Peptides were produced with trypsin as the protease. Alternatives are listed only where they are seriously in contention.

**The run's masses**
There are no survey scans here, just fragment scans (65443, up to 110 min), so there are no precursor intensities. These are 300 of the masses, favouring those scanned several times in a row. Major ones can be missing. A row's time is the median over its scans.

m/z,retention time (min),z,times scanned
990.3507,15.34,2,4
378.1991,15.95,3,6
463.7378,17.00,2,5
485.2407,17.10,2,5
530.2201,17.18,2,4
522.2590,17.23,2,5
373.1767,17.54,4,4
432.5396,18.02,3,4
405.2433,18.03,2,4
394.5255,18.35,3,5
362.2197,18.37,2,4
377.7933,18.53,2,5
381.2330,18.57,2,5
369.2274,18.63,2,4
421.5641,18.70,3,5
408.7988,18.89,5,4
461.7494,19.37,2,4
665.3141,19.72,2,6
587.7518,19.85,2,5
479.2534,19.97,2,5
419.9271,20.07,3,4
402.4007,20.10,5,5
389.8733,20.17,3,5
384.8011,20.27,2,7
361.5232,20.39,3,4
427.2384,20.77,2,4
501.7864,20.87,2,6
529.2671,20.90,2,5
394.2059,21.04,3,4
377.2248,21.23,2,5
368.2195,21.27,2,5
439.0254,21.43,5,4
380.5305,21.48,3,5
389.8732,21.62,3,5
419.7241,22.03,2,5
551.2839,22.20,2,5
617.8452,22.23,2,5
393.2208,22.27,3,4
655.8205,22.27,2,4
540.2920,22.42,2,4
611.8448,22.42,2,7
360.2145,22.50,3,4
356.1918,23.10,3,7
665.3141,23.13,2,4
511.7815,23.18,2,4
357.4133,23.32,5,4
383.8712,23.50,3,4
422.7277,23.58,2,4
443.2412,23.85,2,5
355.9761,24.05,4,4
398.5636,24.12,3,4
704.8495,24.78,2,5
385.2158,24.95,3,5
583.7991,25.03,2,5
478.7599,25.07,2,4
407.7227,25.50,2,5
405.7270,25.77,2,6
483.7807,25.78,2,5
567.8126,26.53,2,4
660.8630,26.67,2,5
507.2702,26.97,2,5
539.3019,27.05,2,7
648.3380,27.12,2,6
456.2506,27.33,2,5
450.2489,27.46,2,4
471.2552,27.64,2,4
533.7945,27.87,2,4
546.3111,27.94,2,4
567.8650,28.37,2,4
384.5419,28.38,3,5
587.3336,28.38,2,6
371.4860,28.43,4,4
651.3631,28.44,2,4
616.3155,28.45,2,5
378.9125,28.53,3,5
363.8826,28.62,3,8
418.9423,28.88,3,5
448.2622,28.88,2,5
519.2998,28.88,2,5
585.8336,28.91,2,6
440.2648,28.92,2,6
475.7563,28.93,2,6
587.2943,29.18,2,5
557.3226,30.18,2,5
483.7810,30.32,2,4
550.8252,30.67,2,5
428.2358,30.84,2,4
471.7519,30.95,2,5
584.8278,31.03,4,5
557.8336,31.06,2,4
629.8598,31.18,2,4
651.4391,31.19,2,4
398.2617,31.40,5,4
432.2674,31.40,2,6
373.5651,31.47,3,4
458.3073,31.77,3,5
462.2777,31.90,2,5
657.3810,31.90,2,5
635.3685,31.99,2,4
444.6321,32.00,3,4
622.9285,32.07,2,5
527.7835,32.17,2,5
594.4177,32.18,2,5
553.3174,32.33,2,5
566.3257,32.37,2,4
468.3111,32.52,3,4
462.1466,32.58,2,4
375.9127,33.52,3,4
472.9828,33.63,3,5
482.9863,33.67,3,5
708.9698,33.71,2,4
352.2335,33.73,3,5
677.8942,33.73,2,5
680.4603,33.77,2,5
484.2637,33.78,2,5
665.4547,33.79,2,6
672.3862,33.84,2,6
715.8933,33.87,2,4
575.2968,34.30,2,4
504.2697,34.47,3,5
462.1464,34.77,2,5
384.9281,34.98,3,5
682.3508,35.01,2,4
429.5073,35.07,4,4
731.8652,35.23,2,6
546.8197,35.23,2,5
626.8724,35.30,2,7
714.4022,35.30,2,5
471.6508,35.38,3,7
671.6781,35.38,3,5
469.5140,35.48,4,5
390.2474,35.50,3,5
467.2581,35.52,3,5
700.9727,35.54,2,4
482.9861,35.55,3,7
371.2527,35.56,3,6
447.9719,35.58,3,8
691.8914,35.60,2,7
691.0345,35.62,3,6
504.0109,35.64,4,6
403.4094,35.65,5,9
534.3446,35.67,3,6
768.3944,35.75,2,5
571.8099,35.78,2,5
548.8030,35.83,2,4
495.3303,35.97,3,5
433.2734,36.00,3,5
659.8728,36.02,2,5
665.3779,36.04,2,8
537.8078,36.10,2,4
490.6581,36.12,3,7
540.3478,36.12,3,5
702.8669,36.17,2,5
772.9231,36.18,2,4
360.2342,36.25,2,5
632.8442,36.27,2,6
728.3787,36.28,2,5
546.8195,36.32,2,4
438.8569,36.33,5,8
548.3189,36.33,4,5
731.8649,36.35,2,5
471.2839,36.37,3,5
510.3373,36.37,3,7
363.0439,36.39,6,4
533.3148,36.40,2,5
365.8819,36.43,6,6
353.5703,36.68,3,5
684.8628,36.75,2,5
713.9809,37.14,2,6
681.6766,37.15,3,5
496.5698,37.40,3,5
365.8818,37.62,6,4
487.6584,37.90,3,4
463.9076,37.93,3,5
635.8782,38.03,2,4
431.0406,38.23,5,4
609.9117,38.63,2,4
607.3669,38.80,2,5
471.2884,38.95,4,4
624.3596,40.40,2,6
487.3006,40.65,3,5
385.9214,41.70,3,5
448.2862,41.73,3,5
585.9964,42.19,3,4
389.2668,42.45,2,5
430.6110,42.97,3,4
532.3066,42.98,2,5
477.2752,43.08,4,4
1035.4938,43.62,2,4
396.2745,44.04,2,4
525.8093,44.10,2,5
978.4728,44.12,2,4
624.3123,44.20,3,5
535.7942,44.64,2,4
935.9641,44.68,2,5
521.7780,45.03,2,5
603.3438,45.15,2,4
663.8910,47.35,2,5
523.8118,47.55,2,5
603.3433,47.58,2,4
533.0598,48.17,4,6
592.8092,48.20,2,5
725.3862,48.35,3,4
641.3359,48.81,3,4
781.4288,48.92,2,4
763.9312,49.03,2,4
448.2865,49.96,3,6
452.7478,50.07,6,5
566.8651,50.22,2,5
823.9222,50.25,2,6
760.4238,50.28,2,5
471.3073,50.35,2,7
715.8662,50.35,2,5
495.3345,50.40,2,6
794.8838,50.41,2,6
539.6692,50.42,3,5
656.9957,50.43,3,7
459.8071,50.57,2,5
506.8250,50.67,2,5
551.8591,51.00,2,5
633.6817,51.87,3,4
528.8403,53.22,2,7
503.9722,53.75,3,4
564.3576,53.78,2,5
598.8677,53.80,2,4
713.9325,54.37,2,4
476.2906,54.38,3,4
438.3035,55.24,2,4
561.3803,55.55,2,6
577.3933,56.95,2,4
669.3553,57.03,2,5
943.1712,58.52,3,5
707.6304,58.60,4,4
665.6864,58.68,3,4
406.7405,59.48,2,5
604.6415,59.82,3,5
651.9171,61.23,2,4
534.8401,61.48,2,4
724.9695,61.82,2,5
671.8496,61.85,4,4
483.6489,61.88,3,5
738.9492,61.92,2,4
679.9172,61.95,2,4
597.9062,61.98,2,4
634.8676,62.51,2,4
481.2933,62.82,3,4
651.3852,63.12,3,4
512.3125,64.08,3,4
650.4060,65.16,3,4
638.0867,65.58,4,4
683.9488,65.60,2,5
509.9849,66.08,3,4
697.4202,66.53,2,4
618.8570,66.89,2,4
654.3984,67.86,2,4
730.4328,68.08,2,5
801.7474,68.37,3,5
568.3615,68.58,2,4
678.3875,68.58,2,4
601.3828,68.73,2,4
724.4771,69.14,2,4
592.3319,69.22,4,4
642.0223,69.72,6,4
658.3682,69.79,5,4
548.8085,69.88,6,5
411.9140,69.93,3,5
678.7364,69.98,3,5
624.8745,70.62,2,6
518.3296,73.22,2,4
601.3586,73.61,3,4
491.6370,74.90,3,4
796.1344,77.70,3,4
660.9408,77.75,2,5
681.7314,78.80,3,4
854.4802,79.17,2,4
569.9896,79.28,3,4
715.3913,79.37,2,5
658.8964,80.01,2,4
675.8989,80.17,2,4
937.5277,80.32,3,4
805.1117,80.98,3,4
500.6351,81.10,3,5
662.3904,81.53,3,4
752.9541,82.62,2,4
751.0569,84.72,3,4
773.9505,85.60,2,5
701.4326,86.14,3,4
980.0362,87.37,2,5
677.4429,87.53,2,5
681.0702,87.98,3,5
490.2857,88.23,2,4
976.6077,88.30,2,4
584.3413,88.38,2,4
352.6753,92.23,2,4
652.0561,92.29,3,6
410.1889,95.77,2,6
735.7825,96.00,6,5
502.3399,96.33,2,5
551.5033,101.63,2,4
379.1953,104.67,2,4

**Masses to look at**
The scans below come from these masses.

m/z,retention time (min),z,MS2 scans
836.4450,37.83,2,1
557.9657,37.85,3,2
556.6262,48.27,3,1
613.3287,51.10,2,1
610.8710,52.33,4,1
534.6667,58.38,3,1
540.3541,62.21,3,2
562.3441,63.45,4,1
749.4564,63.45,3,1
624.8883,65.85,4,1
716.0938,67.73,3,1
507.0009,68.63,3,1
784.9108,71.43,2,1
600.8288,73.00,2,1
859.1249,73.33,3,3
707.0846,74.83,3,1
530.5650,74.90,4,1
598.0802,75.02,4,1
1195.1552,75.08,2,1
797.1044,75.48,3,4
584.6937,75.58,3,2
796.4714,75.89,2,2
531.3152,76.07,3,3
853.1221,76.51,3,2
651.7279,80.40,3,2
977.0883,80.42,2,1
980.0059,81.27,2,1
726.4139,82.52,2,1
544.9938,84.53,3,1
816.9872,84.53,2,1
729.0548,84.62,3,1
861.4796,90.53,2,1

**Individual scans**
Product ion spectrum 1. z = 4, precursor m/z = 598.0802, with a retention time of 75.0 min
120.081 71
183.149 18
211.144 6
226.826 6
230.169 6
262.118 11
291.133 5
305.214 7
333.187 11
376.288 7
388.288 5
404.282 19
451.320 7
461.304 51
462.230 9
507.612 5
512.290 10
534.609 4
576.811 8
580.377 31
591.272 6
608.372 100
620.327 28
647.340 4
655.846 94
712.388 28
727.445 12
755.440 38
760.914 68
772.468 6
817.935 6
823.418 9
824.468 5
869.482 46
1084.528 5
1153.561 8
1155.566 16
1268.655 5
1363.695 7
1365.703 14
Assigned peaks:
m/z 333.187: y3
m/z 462.230: y4
m/z 591.272: y5
m/z 512.290: y6 2+
m/z 576.811: y7 2+
m/z 620.327: y8 2+
m/z 655.846: y9 2+
m/z 712.388: y10 2+
m/z 760.914: y11 2+
m/z 507.612: y11 3+
m/z 817.935: y12 2+
m/z 404.282: b1
m/z 461.304: b2
m/z 608.372: b3
m/z 755.440: b4
m/z 869.482: b5
m/z 376.288: a1
m/z 580.377: a3
m/z 727.445: a4
m/z 183.149: int. PI-CO
m/z 211.144: int. PI
m/z 262.118: int. FN
m/z 120.081: F immonium
m/z 305.214: intact tag
Peptide call: (tmtpro)-VGFFNPIASEK(tmtpro)EEGTR
Conf.: secure

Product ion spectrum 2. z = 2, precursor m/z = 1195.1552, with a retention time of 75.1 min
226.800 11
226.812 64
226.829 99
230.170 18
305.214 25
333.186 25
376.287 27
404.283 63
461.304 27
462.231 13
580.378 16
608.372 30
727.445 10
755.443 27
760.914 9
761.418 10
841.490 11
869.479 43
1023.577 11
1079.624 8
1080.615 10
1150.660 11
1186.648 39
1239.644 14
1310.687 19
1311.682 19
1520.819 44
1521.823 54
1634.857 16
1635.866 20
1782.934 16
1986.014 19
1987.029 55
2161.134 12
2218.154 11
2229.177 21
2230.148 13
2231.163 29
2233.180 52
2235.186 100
Same neutral mass as scan 1, in a different charge state and at about the same time. The peaks in common include that scan's b1, b2, b3, b4, b5, y3, y4 and y11 2+.
Assigned peaks:
m/z 333.186: y3
m/z 462.231: y4
m/z 1023.577: y6
m/z 1239.644: y8
m/z 1310.687: y9
m/z 1520.819: y11
m/z 760.914: y11 2+
m/z 1634.857: y12
m/z 1986.014: y15
m/z 404.283: b1
m/z 461.304: b2
m/z 608.372: b3
m/z 755.443: b4
m/z 869.479: b5
m/z 1079.624: b7
m/z 1150.660: b8
m/z 376.287: a1
m/z 580.378: a3
m/z 727.445: a4
m/z 841.490: a5
m/z 1186.648: parent-NH3 2+
m/z 305.214: intact tag
m/z 761.418: y11 2+ 13C
m/z 1311.682: y9 13C
m/z 1521.823: y11 13C
m/z 1635.866: y12 13C
Peptide call: (tmtpro)-VGFFNPIASEK(tmtpro)EEGTR
Conf.: secure

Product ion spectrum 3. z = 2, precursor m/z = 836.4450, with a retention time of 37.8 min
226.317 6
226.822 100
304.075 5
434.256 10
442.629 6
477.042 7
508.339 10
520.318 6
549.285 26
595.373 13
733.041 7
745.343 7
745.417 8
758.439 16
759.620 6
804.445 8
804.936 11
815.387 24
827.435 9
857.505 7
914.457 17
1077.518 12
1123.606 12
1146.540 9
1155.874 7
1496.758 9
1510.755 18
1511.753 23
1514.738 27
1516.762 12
Assigned peaks:
m/z 508.339: y2
m/z 595.373: y3
m/z 758.439: y4
m/z 857.505: y5
m/z 1123.606: y7
m/z 434.256: b1
m/z 549.285: b2
m/z 815.387: b4
m/z 914.457: b5
m/z 1077.518: b6
m/z 1146.540: b7-H2O
m/z 827.435: parent-H2O 2+
Peptide call: (tmtpro)-EDHEVYSGK(tmtpro)
Conf.: secure

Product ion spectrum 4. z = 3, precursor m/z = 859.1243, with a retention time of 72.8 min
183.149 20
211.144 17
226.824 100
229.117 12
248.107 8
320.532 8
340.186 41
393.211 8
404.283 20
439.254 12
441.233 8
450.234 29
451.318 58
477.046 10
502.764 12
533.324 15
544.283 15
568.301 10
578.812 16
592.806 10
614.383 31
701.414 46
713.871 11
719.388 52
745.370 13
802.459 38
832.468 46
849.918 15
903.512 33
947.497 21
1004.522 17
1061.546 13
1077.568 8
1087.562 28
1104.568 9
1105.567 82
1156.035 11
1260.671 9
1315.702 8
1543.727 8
Assigned peaks:
m/z 451.318: y1
m/z 614.383: y2
m/z 701.414: y3
m/z 802.459: y4
m/z 903.512: y5
m/z 1260.671: y8
m/z 404.283: b1
m/z 533.324: b2
m/z 719.388: b4
m/z 832.468: b5
m/z 947.497: b6
m/z 1004.522: b7
m/z 1105.567: b8
m/z 1315.702: b10
m/z 1087.562: b8-H2O
m/z 1077.568: a8
m/z 183.149: int. PI-CO
m/z 211.144: int. PI
m/z 229.117: int. DL
m/z 340.186: int. PIE
m/z 439.254: int. PIEV
m/z 441.233: int. TPIE
m/z 568.301: int. PIEVE
Peptide call: (tmtpro)-VEADLN(deam)GTPIEVETTSYK(tmtpro)
Conf.: secure

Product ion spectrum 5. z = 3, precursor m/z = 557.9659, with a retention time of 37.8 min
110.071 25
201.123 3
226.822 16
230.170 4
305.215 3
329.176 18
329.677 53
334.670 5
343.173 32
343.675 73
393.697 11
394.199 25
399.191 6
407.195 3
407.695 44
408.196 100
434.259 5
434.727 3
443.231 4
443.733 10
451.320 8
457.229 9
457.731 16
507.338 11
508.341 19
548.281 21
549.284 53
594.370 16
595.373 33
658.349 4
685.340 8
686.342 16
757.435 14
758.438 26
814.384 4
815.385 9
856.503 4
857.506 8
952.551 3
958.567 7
The same neutral mass as scan 3, in a different charge state and at about the same time. The peaks in common include that scan's b1, b2, b4, y2, y3, y4 and y5.
Assigned peaks:
m/z 451.320: y1
m/z 508.341: y2
m/z 595.373: y3
m/z 758.438: y4
m/z 857.506: y5
m/z 434.259: b1
m/z 549.284: b2
m/z 686.342: b3
m/z 343.675: b3 2+
m/z 815.385: b4
m/z 408.196: b4 2+
m/z 457.731: b5 2+
m/z 334.670: b3-H2O 2+
m/z 399.191: b4-H2O 2+
m/z 658.349: a3
m/z 407.195: int. VYSG
m/z 110.071: H immonium
m/z 305.215: intact tag
Peptide call: (tmtpro)-EDHEVYSGK(tmtpro)
Conf.: secure

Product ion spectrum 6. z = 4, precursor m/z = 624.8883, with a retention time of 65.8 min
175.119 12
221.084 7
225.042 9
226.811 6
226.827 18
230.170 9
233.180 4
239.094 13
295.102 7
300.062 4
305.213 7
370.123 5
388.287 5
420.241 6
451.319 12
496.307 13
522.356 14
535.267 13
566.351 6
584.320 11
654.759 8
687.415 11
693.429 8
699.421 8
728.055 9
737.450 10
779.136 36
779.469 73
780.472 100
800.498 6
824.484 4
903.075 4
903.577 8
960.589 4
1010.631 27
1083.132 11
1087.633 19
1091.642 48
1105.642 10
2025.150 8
Assigned peaks:
m/z 175.119: y1
m/z 687.415: y6
m/z 800.498: y7
m/z 1010.631: y9
m/z 654.759: y12 3+
m/z 420.241: b1
m/z 535.267: b2
m/z 496.307: b5 3+
m/z 566.351: b7 3+
m/z 699.421: b11 3+
m/z 305.213: intact tag
Peptide call: (tmtpro)-DDSK(tmtpro)K(tmtpro)PLIASQLIR
Conf.: probable

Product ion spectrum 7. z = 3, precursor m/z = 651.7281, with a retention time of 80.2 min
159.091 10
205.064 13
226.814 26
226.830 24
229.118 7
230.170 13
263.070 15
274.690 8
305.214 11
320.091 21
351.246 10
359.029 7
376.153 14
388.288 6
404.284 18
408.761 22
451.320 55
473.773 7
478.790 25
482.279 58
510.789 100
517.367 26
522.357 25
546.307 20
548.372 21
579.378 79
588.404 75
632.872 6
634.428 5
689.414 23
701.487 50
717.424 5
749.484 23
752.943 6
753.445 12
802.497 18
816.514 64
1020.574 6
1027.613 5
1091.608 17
Assigned peaks:
m/z 451.320: y1
m/z 522.357: y2
m/z 579.378: y3
m/z 749.484: y5
m/z 404.284: b1
m/z 517.367: b2
m/z 588.404: b3
m/z 701.487: b4
m/z 816.514: b5
m/z 1020.574: b7
m/z 1091.608: b8
m/z 1027.613: b8-CH4SO
m/z 205.064: int. M(ox)G
m/z 229.118: int. LD
m/z 263.070: int. DM(ox)
m/z 320.091: int. DM(ox)G
m/z 376.153: int. LDM(ox)
m/z 305.214: intact tag
Peptide call: (tmtpro)-VLALDM(ox)GALVAGAK(tmtpro)
Conf.: secure

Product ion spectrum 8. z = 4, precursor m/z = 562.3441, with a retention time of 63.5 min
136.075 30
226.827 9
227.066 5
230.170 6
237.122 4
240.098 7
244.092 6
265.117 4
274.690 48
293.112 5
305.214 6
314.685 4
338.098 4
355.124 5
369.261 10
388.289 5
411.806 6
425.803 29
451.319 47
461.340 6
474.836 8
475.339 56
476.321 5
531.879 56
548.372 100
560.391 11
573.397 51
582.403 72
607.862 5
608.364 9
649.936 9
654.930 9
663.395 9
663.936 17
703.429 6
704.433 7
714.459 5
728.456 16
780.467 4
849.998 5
Assigned peaks:
m/z 451.319: y1
m/z 548.372: y2
m/z 274.690: y2 2+
m/z 663.395: y3
m/z 369.261: b1 2+
m/z 425.803: b2 2+
m/z 475.339: b3 2+
m/z 531.879: b4 2+
m/z 582.403: b5 2+
m/z 663.936: b6 2+
m/z 728.456: b7 2+
m/z 849.998: b9 2+
m/z 573.397: b5-H2O 2+
m/z 654.930: b6-H2O 2+
m/z 237.122: int. TY-CO
m/z 244.092: int. QD
m/z 265.117: int. TY
m/z 293.112: int. YE
m/z 136.075: Y immonium
m/z 305.214: intact tag
Peptide call: (tmtpro)-K(tmtpro)IVLTYEQDPK(tmtpro)
Conf.: secure

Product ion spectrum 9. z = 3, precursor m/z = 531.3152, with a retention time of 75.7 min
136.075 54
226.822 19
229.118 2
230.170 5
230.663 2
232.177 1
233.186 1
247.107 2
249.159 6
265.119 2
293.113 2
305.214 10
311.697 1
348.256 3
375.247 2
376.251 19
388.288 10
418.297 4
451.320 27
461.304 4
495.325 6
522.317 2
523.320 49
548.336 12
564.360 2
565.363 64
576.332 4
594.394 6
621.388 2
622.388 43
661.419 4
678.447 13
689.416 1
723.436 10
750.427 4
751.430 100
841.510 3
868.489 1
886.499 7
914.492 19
Assigned peaks:
m/z 451.320: y1
m/z 565.363: y2
m/z 678.447: y3
m/z 841.510: y4
m/z 376.251: b1
m/z 523.320: b2
m/z 622.388: b3
m/z 751.430: b4
m/z 914.492: b5
m/z 548.336: y2-NH3
m/z 661.419: y3-NH3
m/z 348.256: a1
m/z 495.325: a2
m/z 594.394: a3
m/z 723.436: a4
m/z 886.499: a5
m/z 229.118: int. VE
m/z 265.119: int. EY-CO
m/z 293.113: int. EY
m/z 136.075: Y immonium
m/z 305.214: intact tag
Peptide call: (tmtpro)-AFVEYLNK(tmtpro)
Conf.: secure

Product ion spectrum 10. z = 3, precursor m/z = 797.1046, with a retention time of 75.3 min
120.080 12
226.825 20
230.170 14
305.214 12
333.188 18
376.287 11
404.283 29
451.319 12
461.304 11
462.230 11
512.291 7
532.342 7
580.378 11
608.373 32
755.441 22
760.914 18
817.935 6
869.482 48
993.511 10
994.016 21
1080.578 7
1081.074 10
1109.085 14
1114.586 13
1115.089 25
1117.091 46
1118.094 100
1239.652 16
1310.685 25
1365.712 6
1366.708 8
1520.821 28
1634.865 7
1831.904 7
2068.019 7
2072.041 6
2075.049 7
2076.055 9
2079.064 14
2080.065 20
The same neutral mass as scan 1, at another charge and at about the same time. Shared peaks include that scan's b3, b4, b5, y3, y4, y6 2+, y11 2+ and y12 2+.
Assigned peaks:
m/z 333.188: y3
m/z 462.230: y4
m/z 512.291: y6 2+
m/z 1239.652: y8
m/z 1310.685: y9
m/z 1520.821: y11
m/z 760.914: y11 2+
m/z 1634.865: y12
m/z 817.935: y12 2+
m/z 993.511: y15 2+
m/z 404.283: b1
m/z 461.304: b2
m/z 608.373: b3
m/z 755.441: b4
m/z 869.482: b5
m/z 376.287: a1
m/z 580.378: a3
m/z 120.080: F immonium
m/z 305.214: intact tag
m/z 994.016: y15 2+ 13C
Peptide call: (tmtpro)-VGFFNPIASEK(tmtpro)EEGTR
Conf.: secure

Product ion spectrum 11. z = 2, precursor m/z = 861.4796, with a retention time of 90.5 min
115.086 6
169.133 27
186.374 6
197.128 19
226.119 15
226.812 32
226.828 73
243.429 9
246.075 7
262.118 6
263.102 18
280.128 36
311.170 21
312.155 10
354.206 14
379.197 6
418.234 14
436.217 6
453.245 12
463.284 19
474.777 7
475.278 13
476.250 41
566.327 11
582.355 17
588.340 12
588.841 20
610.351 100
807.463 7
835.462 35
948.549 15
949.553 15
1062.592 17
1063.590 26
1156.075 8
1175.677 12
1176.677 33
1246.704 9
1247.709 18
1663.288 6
Assigned peaks:
m/z 280.128: y2
m/z 379.197: y3
m/z 476.250: y4
m/z 463.284: b2
m/z 610.351: b3
m/z 835.462: b5
m/z 948.549: b6
m/z 1062.592: b7
m/z 1175.677: b8
m/z 1246.704: b9
m/z 262.118: y2-H2O
m/z 263.102: y2-NH3
m/z 582.355: a3
m/z 807.463: a5
m/z 169.133: int. PV-CO
m/z 197.128: int. PV
m/z 226.119: int. PQ
m/z 311.170: int. PVN
m/z 453.245: int. PQLN
m/z 566.327: int. PQLNL
m/z 949.553: b6 13C
Peptide call: (tmtpro)-GTFPQLNLAPVNF
Conf.: secure

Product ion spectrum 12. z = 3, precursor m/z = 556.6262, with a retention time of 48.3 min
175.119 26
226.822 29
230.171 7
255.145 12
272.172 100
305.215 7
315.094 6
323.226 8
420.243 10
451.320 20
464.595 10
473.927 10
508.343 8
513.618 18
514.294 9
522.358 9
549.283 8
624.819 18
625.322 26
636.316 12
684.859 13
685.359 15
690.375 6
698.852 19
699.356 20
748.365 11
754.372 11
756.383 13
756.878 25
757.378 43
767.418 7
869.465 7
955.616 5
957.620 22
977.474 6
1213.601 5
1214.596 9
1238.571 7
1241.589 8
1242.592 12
Assigned peaks:
m/z 175.119: y1
m/z 272.172: y2
m/z 514.294: y4
m/z 624.819: y10 2+
m/z 420.243: b1
m/z 549.283: b2
m/z 636.316: b3
m/z 698.852: b9 2+
m/z 255.145: y2-NH3
m/z 767.418: y6-NH3
m/z 625.322: b8-H2O 2+
m/z 305.215: intact tag
m/z 699.356: b9 2+ 13C
Peptide call: (tmtpro)-DESFTNRLEPR
Conf.: secure

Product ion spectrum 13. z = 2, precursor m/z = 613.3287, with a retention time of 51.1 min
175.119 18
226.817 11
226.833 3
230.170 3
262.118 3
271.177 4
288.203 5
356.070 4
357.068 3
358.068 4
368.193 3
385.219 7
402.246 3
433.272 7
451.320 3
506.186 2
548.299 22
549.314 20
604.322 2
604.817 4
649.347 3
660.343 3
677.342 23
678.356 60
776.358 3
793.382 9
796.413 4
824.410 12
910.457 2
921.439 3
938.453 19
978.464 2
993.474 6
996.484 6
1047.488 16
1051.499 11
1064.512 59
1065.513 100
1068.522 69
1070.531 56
Assigned peaks:
m/z 175.119: y1
m/z 288.203: y2
m/z 402.246: y3
m/z 549.314: y4
m/z 678.356: y5
m/z 793.382: y6
m/z 433.272: b1
m/z 548.299: b2
m/z 677.342: b3
m/z 824.410: b4
m/z 938.453: b5
m/z 271.177: y2-NH3
m/z 385.219: y3-NH3
m/z 660.343: y5-H2O
m/z 776.358: y6-NH3
m/z 649.347: a3
m/z 796.413: a4
m/z 910.457: a5
m/z 604.322: parent-H2O 2+
m/z 604.817: parent-NH3 2+
m/z 506.186: int. DEFN
Peptide call: (tmtpro)-QDEFNLR
Conf.: probable
Close rivals: (tmtpro)-QDEFNIR, outside chance
Leucine and isoleucine cannot be told apart here.

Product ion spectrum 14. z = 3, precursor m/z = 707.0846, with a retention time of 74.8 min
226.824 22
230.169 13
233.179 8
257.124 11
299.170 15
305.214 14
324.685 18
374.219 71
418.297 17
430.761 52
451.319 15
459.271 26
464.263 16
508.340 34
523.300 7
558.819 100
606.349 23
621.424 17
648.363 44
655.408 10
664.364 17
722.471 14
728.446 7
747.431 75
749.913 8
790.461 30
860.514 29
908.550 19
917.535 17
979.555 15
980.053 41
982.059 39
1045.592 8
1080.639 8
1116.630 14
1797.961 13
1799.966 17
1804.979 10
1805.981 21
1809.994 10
Assigned peaks:
m/z 451.319: y1
m/z 508.340: y2
m/z 621.424: y3
m/z 722.471: y4
m/z 908.550: y5
m/z 728.446: y7 2+
m/z 418.297: b1
m/z 664.364: b3
m/z 606.349: b5 2+
m/z 749.913: b7 2+
m/z 305.214: intact tag
Peptide call: (tmtpro)-LMDK(tmtpro)DWTIGK(tmtpro)
Conf.: secure

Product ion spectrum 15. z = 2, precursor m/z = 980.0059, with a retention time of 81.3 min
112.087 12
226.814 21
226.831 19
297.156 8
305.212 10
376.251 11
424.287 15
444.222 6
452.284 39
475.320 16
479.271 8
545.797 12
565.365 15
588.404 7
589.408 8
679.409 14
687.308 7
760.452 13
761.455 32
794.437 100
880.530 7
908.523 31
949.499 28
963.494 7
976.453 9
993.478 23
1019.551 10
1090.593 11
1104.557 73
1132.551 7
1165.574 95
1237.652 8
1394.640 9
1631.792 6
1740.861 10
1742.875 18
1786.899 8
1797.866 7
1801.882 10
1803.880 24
Assigned peaks: -
Peptide call: unassigned

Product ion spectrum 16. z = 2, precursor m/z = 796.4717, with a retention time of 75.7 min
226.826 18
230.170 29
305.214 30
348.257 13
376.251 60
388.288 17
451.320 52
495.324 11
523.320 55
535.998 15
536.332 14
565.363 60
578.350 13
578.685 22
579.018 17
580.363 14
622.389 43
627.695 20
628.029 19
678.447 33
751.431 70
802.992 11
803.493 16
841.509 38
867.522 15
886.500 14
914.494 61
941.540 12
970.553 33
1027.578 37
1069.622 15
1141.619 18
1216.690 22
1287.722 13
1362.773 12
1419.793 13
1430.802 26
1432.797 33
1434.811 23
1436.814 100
The same neutral mass as scan 9, at another charge and at about the same time. Recurring here: scan 9's b2, b3, b4, b5, y1, y2, y3 and y4.
Assigned peaks:
m/z 451.320: y1
m/z 565.363: y2
m/z 678.447: y3
m/z 841.509: y4
m/z 970.553: y5
m/z 1069.622: y6
m/z 1216.690: y7
m/z 376.251: b1
m/z 523.320: b2
m/z 622.389: b3
m/z 751.431: b4
m/z 914.494: b5
m/z 1027.578: b6
m/z 1141.619: b7
m/z 348.257: a1
m/z 495.324: a2
m/z 886.500: a5
m/z 305.214: intact tag
Peptide call: (tmtpro)-AFVEYLNK(tmtpro)
Conf.: secure

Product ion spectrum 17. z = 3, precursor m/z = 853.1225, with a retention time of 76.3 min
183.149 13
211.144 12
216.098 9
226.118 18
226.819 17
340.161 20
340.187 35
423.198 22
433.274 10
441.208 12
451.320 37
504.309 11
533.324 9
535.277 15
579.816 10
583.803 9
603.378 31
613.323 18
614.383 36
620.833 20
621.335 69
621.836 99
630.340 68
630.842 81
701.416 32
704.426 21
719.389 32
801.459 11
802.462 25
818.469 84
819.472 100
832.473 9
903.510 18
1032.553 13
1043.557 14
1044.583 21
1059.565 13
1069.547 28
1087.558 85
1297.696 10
Relative to scan 4, the neutral mass is about 18.01 Da lighter. Shared peaks include that scan's b2, b4, b5, y1, y2, y3, y4 and y5. Moved by the same mass: that scan's b8 to 1087.558, b10 to 1297.696.
Assigned peaks:
m/z 451.320: y1
m/z 614.383: y2
m/z 701.416: y3
m/z 802.462: y4
m/z 903.510: y5
m/z 1032.553: y6
m/z 630.842: y8 2+
m/z 533.324: b2
m/z 719.389: b4
m/z 832.473: b5
m/z 1087.558: b8
m/z 1297.696: b10
m/z 621.836: y8-H2O 2+
m/z 1069.547: b8-H2O
m/z 1059.565: a8
m/z 183.149: int. PI-CO
m/z 211.144: int. PI
m/z 340.187: int. PIE
Peptide call: (tmtpro)-VEADLN(-nh3)GTPIEVETTSYK(tmtpro)
Conf.: favoured

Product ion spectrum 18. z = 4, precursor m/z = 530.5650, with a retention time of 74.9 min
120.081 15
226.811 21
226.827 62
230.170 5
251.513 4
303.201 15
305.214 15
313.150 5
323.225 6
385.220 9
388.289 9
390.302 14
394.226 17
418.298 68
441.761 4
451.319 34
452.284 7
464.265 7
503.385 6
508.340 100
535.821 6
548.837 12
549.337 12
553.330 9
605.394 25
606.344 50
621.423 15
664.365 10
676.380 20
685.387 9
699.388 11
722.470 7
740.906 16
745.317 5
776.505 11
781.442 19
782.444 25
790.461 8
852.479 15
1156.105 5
Same neutral mass as scan 14, at another charge and at about the same time. Shared peaks include scan 14's b1, b3, b5 2+, y1, y2, y3 and y4.
Assigned peaks:
m/z 451.319: y1
m/z 508.340: y2
m/z 621.423: y3
m/z 722.470: y4
m/z 418.298: b1
m/z 549.337: b2
m/z 664.365: b3
m/z 548.837: b4 2+
m/z 606.344: b5 2+
m/z 699.388: b6 2+
m/z 740.906: b7-H2O 2+
m/z 390.302: a1
m/z 305.214: intact tag
Peptide call: (tmtpro)-LMDK(tmtpro)DWTIGK(tmtpro)
Conf.: secure

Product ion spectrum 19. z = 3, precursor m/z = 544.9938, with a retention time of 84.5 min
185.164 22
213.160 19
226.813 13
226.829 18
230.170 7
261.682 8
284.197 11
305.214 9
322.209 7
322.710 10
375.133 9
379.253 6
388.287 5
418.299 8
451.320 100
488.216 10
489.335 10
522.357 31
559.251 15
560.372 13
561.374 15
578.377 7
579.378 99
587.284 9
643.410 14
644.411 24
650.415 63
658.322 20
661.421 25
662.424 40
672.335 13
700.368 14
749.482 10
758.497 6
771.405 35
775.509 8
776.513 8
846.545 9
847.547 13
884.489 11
Compared with scan 7, this peptide measures about 320.20 Da lighter. Recurring here: that scan's y1, y2, y3 and y5. Moved by the same mass: that scan's b7 to 700.368, b8 to 771.405.
Assigned peaks:
m/z 451.320: y1
m/z 522.357: y2
m/z 261.682: y2 2+
m/z 579.378: y3
m/z 650.415: y4
m/z 749.482: y5
m/z 213.160: b2
m/z 284.197: b3
m/z 700.368: b7
m/z 771.405: b8
m/z 884.489: b9
m/z 185.164: a2
m/z 375.133: int. DMGA
m/z 305.214: intact tag
Peptide call: VLALDMGALVAGAK(tmtpro)
Conf.: secure

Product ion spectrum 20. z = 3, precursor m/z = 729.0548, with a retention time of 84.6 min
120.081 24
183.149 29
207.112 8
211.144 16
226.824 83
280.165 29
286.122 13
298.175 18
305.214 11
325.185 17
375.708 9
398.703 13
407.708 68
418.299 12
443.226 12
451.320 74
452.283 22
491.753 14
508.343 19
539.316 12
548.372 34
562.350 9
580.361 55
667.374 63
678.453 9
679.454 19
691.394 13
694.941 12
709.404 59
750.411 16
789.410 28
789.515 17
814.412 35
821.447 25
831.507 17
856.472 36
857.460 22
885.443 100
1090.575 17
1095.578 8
Assigned peaks:
m/z 451.320: y1
m/z 580.361: y2
m/z 709.404: y3
m/z 856.472: y4
m/z 1090.575: y6
m/z 452.283: b1
m/z 539.316: b2
m/z 667.374: b3
m/z 814.412: b4
m/z 885.443: b5
m/z 1095.578: b7
m/z 562.350: y2-H2O
m/z 691.394: y3-H2O
m/z 750.411: b4-CH4SO
m/z 821.447: b5-CH4SO
m/z 183.149: int. PI-CO
m/z 211.144: int. PI
m/z 280.165: int. PIS-H2O
m/z 298.175: int. PIS
m/z 120.081: F immonium
m/z 305.214: intact tag
Peptide call: (tmtpro)-FSQM(ox)APISFFEEK(tmtpro)
Conf.: secure

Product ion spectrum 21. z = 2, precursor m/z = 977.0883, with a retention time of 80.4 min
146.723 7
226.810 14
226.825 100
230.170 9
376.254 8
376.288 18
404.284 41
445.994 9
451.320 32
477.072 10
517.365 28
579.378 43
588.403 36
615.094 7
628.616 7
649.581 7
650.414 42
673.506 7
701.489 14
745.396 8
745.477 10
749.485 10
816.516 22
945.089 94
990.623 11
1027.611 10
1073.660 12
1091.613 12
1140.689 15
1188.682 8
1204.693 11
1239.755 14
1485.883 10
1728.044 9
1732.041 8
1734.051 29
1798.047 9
The same neutral mass as scan 7, in a different charge state and at about the same time. Recurring here: that scan's b2, b3, b4, b5, b8, y1, y3 and y5.
Assigned peaks:
m/z 451.320: y1
m/z 579.378: y3
m/z 650.414: y4
m/z 749.485: y5
m/z 990.623: y8
m/z 404.284: b1
m/z 517.365: b2
m/z 588.403: b3
m/z 701.489: b4
m/z 816.516: b5
m/z 1091.613: b8
m/z 1204.693: b9
m/z 1073.660: y9-CH4SO
m/z 1027.611: b8-CH4SO
m/z 1140.689: b9-CH4SO
m/z 376.288: a1
m/z 945.089: parent-CH4SO 2+
Peptide call: (tmtpro)-VLALDM(ox)GALVAGAK(tmtpro)
Conf.: secure

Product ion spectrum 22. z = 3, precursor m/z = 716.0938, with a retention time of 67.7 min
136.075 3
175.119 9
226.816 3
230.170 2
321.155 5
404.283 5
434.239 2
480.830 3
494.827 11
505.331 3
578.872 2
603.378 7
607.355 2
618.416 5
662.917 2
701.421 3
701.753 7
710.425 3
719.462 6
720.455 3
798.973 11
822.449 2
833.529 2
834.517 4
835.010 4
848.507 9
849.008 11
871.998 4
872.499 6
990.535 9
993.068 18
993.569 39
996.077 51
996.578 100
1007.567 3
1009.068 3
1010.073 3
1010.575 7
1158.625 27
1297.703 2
Assigned peaks:
m/z 175.119: y1
m/z 607.355: y5
m/z 822.449: y7
m/z 990.535: y9
m/z 1158.625: y11
m/z 871.998: y16 2+
m/z 404.283: b1
m/z 505.331: b2
m/z 618.416: b3
m/z 719.462: b4
m/z 494.827: b6 2+
m/z 578.872: b8 2+
m/z 662.917: b10 2+
m/z 798.973: b13 2+
m/z 848.507: b14 2+
m/z 321.155: y2-NH3
m/z 434.239: y3-NH3
m/z 1297.703: y12-NH3
m/z 710.425: parent-NH3 3+
m/z 136.075: Y immonium
m/z 849.008: b14 2+ 13C
m/z 872.499: y16 2+ 13C
Peptide call: (tmtpro)-VTLTLRPAPANTGVIYR
Conf.: secure

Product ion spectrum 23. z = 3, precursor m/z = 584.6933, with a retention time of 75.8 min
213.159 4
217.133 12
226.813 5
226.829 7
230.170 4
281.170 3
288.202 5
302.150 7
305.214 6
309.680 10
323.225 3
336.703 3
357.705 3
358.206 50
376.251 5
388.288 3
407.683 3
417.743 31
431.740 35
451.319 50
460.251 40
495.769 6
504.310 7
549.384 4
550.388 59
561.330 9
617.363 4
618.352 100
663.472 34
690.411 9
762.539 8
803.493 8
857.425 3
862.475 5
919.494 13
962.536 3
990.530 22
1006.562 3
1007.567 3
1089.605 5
Assigned peaks:
m/z 451.319: y1
m/z 550.388: y2
m/z 663.472: y3
m/z 762.539: y4
m/z 376.251: b1
m/z 504.310: b3
m/z 561.330: b4
m/z 618.352: b5
m/z 862.475: b7
m/z 919.494: b8
m/z 990.530: b9
m/z 1089.605: b10
m/z 962.536: a9
m/z 213.159: int. VI
m/z 302.150: int. GPF
m/z 305.214: intact tag
Peptide call: (tmtpro)-AGAGGPFGAVIVK(tmtpro)
Conf.: secure

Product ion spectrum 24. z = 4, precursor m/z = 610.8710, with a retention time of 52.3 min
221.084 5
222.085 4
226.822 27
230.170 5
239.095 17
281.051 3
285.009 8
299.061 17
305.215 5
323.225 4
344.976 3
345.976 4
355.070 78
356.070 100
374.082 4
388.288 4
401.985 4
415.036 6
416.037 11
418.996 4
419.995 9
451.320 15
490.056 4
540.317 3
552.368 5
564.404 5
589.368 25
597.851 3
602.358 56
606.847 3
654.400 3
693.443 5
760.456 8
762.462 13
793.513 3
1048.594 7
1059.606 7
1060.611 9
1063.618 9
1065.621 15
Assigned peaks: -
Peptide call: unidentified

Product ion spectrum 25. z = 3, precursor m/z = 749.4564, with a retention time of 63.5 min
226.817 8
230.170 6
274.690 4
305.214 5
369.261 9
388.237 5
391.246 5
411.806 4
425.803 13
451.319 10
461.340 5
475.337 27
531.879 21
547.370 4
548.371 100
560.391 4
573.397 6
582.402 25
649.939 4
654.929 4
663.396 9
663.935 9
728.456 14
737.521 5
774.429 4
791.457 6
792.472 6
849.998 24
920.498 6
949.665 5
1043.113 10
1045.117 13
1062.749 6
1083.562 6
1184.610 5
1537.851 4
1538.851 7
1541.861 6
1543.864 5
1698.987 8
Same neutral mass as scan 8, at another charge and at about the same time. Shared peaks include scan 8's b5 2+, b6 2+, b7 2+, b9 2+, y1, y2, y2 2+ and y3.
Assigned peaks:
m/z 451.319: y1
m/z 548.371: y2
m/z 274.690: y2 2+
m/z 663.396: y3
m/z 791.457: y4
m/z 920.498: y5
m/z 1083.562: y6
m/z 1184.610: y7
m/z 737.521: b1
m/z 369.261: b1 2+
m/z 425.803: b2 2+
m/z 949.665: b3
m/z 475.337: b3 2+
m/z 1062.749: b4
m/z 531.879: b4 2+
m/z 582.402: b5 2+
m/z 663.935: b6 2+
m/z 728.456: b7 2+
m/z 1698.987: b9
m/z 849.998: b9 2+
m/z 774.429: y4-NH3
m/z 573.397: b5-H2O 2+
m/z 654.929: b6-H2O 2+
m/z 305.214: intact tag
Peptide call: (tmtpro)-K(tmtpro)IVLTYEQDPK(tmtpro)
Conf.: secure

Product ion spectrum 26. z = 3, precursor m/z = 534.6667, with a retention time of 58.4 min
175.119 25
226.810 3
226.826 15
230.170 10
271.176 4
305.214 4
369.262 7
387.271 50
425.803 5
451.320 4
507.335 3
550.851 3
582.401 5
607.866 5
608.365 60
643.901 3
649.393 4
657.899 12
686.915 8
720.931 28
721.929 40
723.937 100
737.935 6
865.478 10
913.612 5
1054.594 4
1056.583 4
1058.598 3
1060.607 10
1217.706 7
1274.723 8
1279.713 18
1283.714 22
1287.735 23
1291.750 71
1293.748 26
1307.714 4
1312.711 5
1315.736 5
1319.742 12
Assigned peaks:
m/z 175.119: y1
m/z 387.271: y3
m/z 865.478: y7
m/z 369.262: b1 2+
m/z 507.335: b3 2+
m/z 550.851: b4 2+
m/z 608.365: b5 2+
m/z 305.214: intact tag
Peptide call: (tmtpro)-K(tmtpro)YISDLVR
Conf.: favoured

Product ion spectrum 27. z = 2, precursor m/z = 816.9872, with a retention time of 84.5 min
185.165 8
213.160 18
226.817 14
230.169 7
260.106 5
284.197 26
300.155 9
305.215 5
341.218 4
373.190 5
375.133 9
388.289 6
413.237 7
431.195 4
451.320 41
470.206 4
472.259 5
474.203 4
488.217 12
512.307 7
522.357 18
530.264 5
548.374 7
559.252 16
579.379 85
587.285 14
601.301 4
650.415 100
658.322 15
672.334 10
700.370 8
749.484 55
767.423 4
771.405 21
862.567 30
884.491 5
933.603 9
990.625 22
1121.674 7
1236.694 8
The same neutral mass as scan 19, in a different charge state and at about the same time. Shared peaks include scan 19's b7, b8, b9, y1, y2, y3, y4 and y5.
Assigned peaks:
m/z 451.320: y1
m/z 522.357: y2
m/z 579.379: y3
m/z 650.415: y4
m/z 749.484: y5
m/z 862.567: y6
m/z 933.603: y7
m/z 990.625: y8
m/z 1121.674: y9
m/z 1236.694: y10
m/z 213.160: b2
m/z 284.197: b3
m/z 512.307: b5
m/z 700.370: b7
m/z 771.405: b8
m/z 884.491: b9
m/z 185.165: a2
m/z 260.106: int. MGA
m/z 300.155: int. ALD
m/z 341.218: int. GALV
m/z 373.190: int. MGAL
m/z 375.133: int. DMGA
m/z 413.237: int. LALD
m/z 431.195: int. ALDM
m/z 305.215: intact tag
Peptide call: VLALDMGALVAGAK(tmtpro)
Conf.: secure

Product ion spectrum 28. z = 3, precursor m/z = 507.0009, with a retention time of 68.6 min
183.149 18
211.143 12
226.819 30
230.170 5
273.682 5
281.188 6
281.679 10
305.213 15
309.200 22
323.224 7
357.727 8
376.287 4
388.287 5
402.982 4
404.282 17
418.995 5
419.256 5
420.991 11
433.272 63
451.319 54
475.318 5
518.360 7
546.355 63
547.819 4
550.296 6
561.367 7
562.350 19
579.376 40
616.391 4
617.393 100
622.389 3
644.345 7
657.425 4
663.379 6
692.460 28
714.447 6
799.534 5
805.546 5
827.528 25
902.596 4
Assigned peaks:
m/z 451.319: y1
m/z 579.376: y2
m/z 692.460: y3
m/z 805.546: y4
m/z 902.596: y5
m/z 433.272: b1
m/z 546.355: b2
m/z 617.393: b3
m/z 714.447: b4
m/z 827.528: b5
m/z 561.367: y2-H2O
m/z 562.350: y2-NH3
m/z 281.679: y2-NH3 2+
m/z 518.360: a2
m/z 799.534: a5
m/z 183.149: int. PI-CO
m/z 211.143: int. PI
m/z 305.213: intact tag
Peptide call: (tmtpro)-QIAPILQK(tmtpro)
Conf.: secure

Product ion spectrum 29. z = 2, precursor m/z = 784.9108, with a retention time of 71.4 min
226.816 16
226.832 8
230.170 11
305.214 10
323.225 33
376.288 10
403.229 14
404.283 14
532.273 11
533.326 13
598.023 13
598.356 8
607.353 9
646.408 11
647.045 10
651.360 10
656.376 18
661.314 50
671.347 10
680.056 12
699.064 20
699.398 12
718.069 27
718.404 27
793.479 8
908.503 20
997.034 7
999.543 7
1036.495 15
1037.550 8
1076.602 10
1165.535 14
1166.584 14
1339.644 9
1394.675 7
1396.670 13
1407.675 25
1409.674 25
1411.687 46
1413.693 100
Assigned peaks:
m/z 403.229: y3
m/z 532.273: y4
m/z 661.314: y5
m/z 1036.495: y8
m/z 1165.535: y9
m/z 404.283: b1
m/z 533.326: b2
m/z 646.408: b3
m/z 793.479: b4
m/z 908.503: b5
m/z 1037.550: b6
m/z 1166.584: b7
m/z 376.288: a1
m/z 305.214: intact tag
Peptide call: (tmtpro)-VELFDEEVER
Conf.: secure

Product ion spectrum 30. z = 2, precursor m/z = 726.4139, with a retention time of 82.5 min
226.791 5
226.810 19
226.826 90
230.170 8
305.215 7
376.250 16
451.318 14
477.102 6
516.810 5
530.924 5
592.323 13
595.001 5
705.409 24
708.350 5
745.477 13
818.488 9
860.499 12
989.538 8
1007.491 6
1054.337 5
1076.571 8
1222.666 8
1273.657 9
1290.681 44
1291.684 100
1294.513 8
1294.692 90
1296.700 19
Assigned peaks:
m/z 860.499: y7
m/z 989.538: y8
m/z 1076.571: y9
m/z 376.250: b1
m/z 592.323: b3
m/z 705.409: b4
m/z 818.488: b5
m/z 305.215: intact tag
Peptide call: (tmtpro)-ASEIITNMLR
Conf.: probable

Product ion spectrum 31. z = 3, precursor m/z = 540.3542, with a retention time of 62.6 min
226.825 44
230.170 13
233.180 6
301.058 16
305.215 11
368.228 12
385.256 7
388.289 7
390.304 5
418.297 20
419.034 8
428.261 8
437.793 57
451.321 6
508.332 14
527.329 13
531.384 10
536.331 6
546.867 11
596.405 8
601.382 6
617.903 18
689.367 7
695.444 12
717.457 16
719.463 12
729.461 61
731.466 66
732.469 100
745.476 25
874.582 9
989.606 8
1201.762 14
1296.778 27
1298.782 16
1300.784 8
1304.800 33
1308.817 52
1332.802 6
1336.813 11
Assigned peaks:
m/z 385.256: y3
m/z 874.582: y5
m/z 437.793: y5 2+
m/z 989.606: y6
m/z 1201.762: y8
m/z 601.382: y8 2+
m/z 418.297: b1
m/z 531.384: b2
m/z 745.476: b4
m/z 617.903: b6 2+
m/z 368.228: y3-NH3
m/z 536.331: y7-NH3 2+
m/z 390.304: a1
m/z 305.215: intact tag
Peptide call: (tmtpro)-ILVDGK(tmtpro)PLR
Conf.: secure

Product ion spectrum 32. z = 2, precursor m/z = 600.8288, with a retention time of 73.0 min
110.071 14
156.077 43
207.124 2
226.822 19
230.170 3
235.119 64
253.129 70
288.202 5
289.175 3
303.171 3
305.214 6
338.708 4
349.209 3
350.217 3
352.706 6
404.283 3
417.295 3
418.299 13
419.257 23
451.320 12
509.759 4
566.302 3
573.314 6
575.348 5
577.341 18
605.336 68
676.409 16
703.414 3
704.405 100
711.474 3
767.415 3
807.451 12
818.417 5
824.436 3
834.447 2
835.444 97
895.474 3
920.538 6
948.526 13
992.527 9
Assigned peaks:
m/z 156.077: y1
m/z 253.129: y2
m/z 419.257: b1
m/z 605.336: b2
m/z 704.405: b3
m/z 835.444: b4
m/z 948.526: b5
m/z 235.119: y2-H2O
m/z 818.417: b4-NH3
m/z 577.341: a2
m/z 676.409: a3
m/z 807.451: a4
m/z 920.538: a5
m/z 110.071: H immonium
m/z 305.214: intact tag
Peptide call: (tmtpro)-NWVMIPH
Conf.: secure

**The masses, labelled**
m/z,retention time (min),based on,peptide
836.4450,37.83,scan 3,(tmtpro)-EDHEVYSGK(tmtpro)
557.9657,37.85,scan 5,(tmtpro)-EDHEVYSGK(tmtpro)
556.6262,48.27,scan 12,(tmtpro)-DESFTNRLEPR
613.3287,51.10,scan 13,(tmtpro)-QDEFNLR
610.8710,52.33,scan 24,unassigned
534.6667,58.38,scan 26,(tmtpro)-K(tmtpro)YISDLVR (uncertain)
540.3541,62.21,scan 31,(tmtpro)-ILVDGK(tmtpro)PLR
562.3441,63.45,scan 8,(tmtpro)-K(tmtpro)IVLTYEQDPK(tmtpro)
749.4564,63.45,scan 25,(tmtpro)-K(tmtpro)IVLTYEQDPK(tmtpro)
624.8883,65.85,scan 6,(tmtpro)-DDSK(tmtpro)K(tmtpro)PLIASQLIR
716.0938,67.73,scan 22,(tmtpro)-VTLTLRPAPANTGVIYR
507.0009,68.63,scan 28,(tmtpro)-QIAPILQK(tmtpro)
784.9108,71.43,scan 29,(tmtpro)-VELFDEEVER
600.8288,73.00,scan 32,(tmtpro)-NWVMIPH
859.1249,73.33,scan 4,(tmtpro)-VEADLN(deam)GTPIEVETTSYK(tmtpro)
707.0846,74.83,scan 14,(tmtpro)-LMDK(tmtpro)DWTIGK(tmtpro)
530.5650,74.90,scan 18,(tmtpro)-LMDK(tmtpro)DWTIGK(tmtpro)
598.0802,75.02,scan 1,(tmtpro)-VGFFNPIASEK(tmtpro)EEGTR
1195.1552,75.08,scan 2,(tmtpro)-VGFFNPIASEK(tmtpro)EEGTR
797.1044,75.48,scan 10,(tmtpro)-VGFFNPIASEK(tmtpro)EEGTR
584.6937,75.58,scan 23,(tmtpro)-AGAGGPFGAVIVK(tmtpro)
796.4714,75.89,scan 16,(tmtpro)-AFVEYLNK(tmtpro)
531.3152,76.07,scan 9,(tmtpro)-AFVEYLNK(tmtpro)
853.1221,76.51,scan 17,(tmtpro)-VEADLN(-nh3)GTPIEVETTSYK(tmtpro) (uncertain)
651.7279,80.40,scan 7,(tmtpro)-VLALDM(ox)GALVAGAK(tmtpro)
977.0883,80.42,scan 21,(tmtpro)-VLALDM(ox)GALVAGAK(tmtpro)
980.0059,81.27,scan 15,unassigned
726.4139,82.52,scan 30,(tmtpro)-ASEIITNMLR
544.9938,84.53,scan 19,VLALDMGALVAGAK(tmtpro)
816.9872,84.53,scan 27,VLALDMGALVAGAK(tmtpro)
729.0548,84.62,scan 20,(tmtpro)-FSQM(ox)APISFFEEK(tmtpro)
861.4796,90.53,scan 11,(tmtpro)-GTFPQLNLAPVNF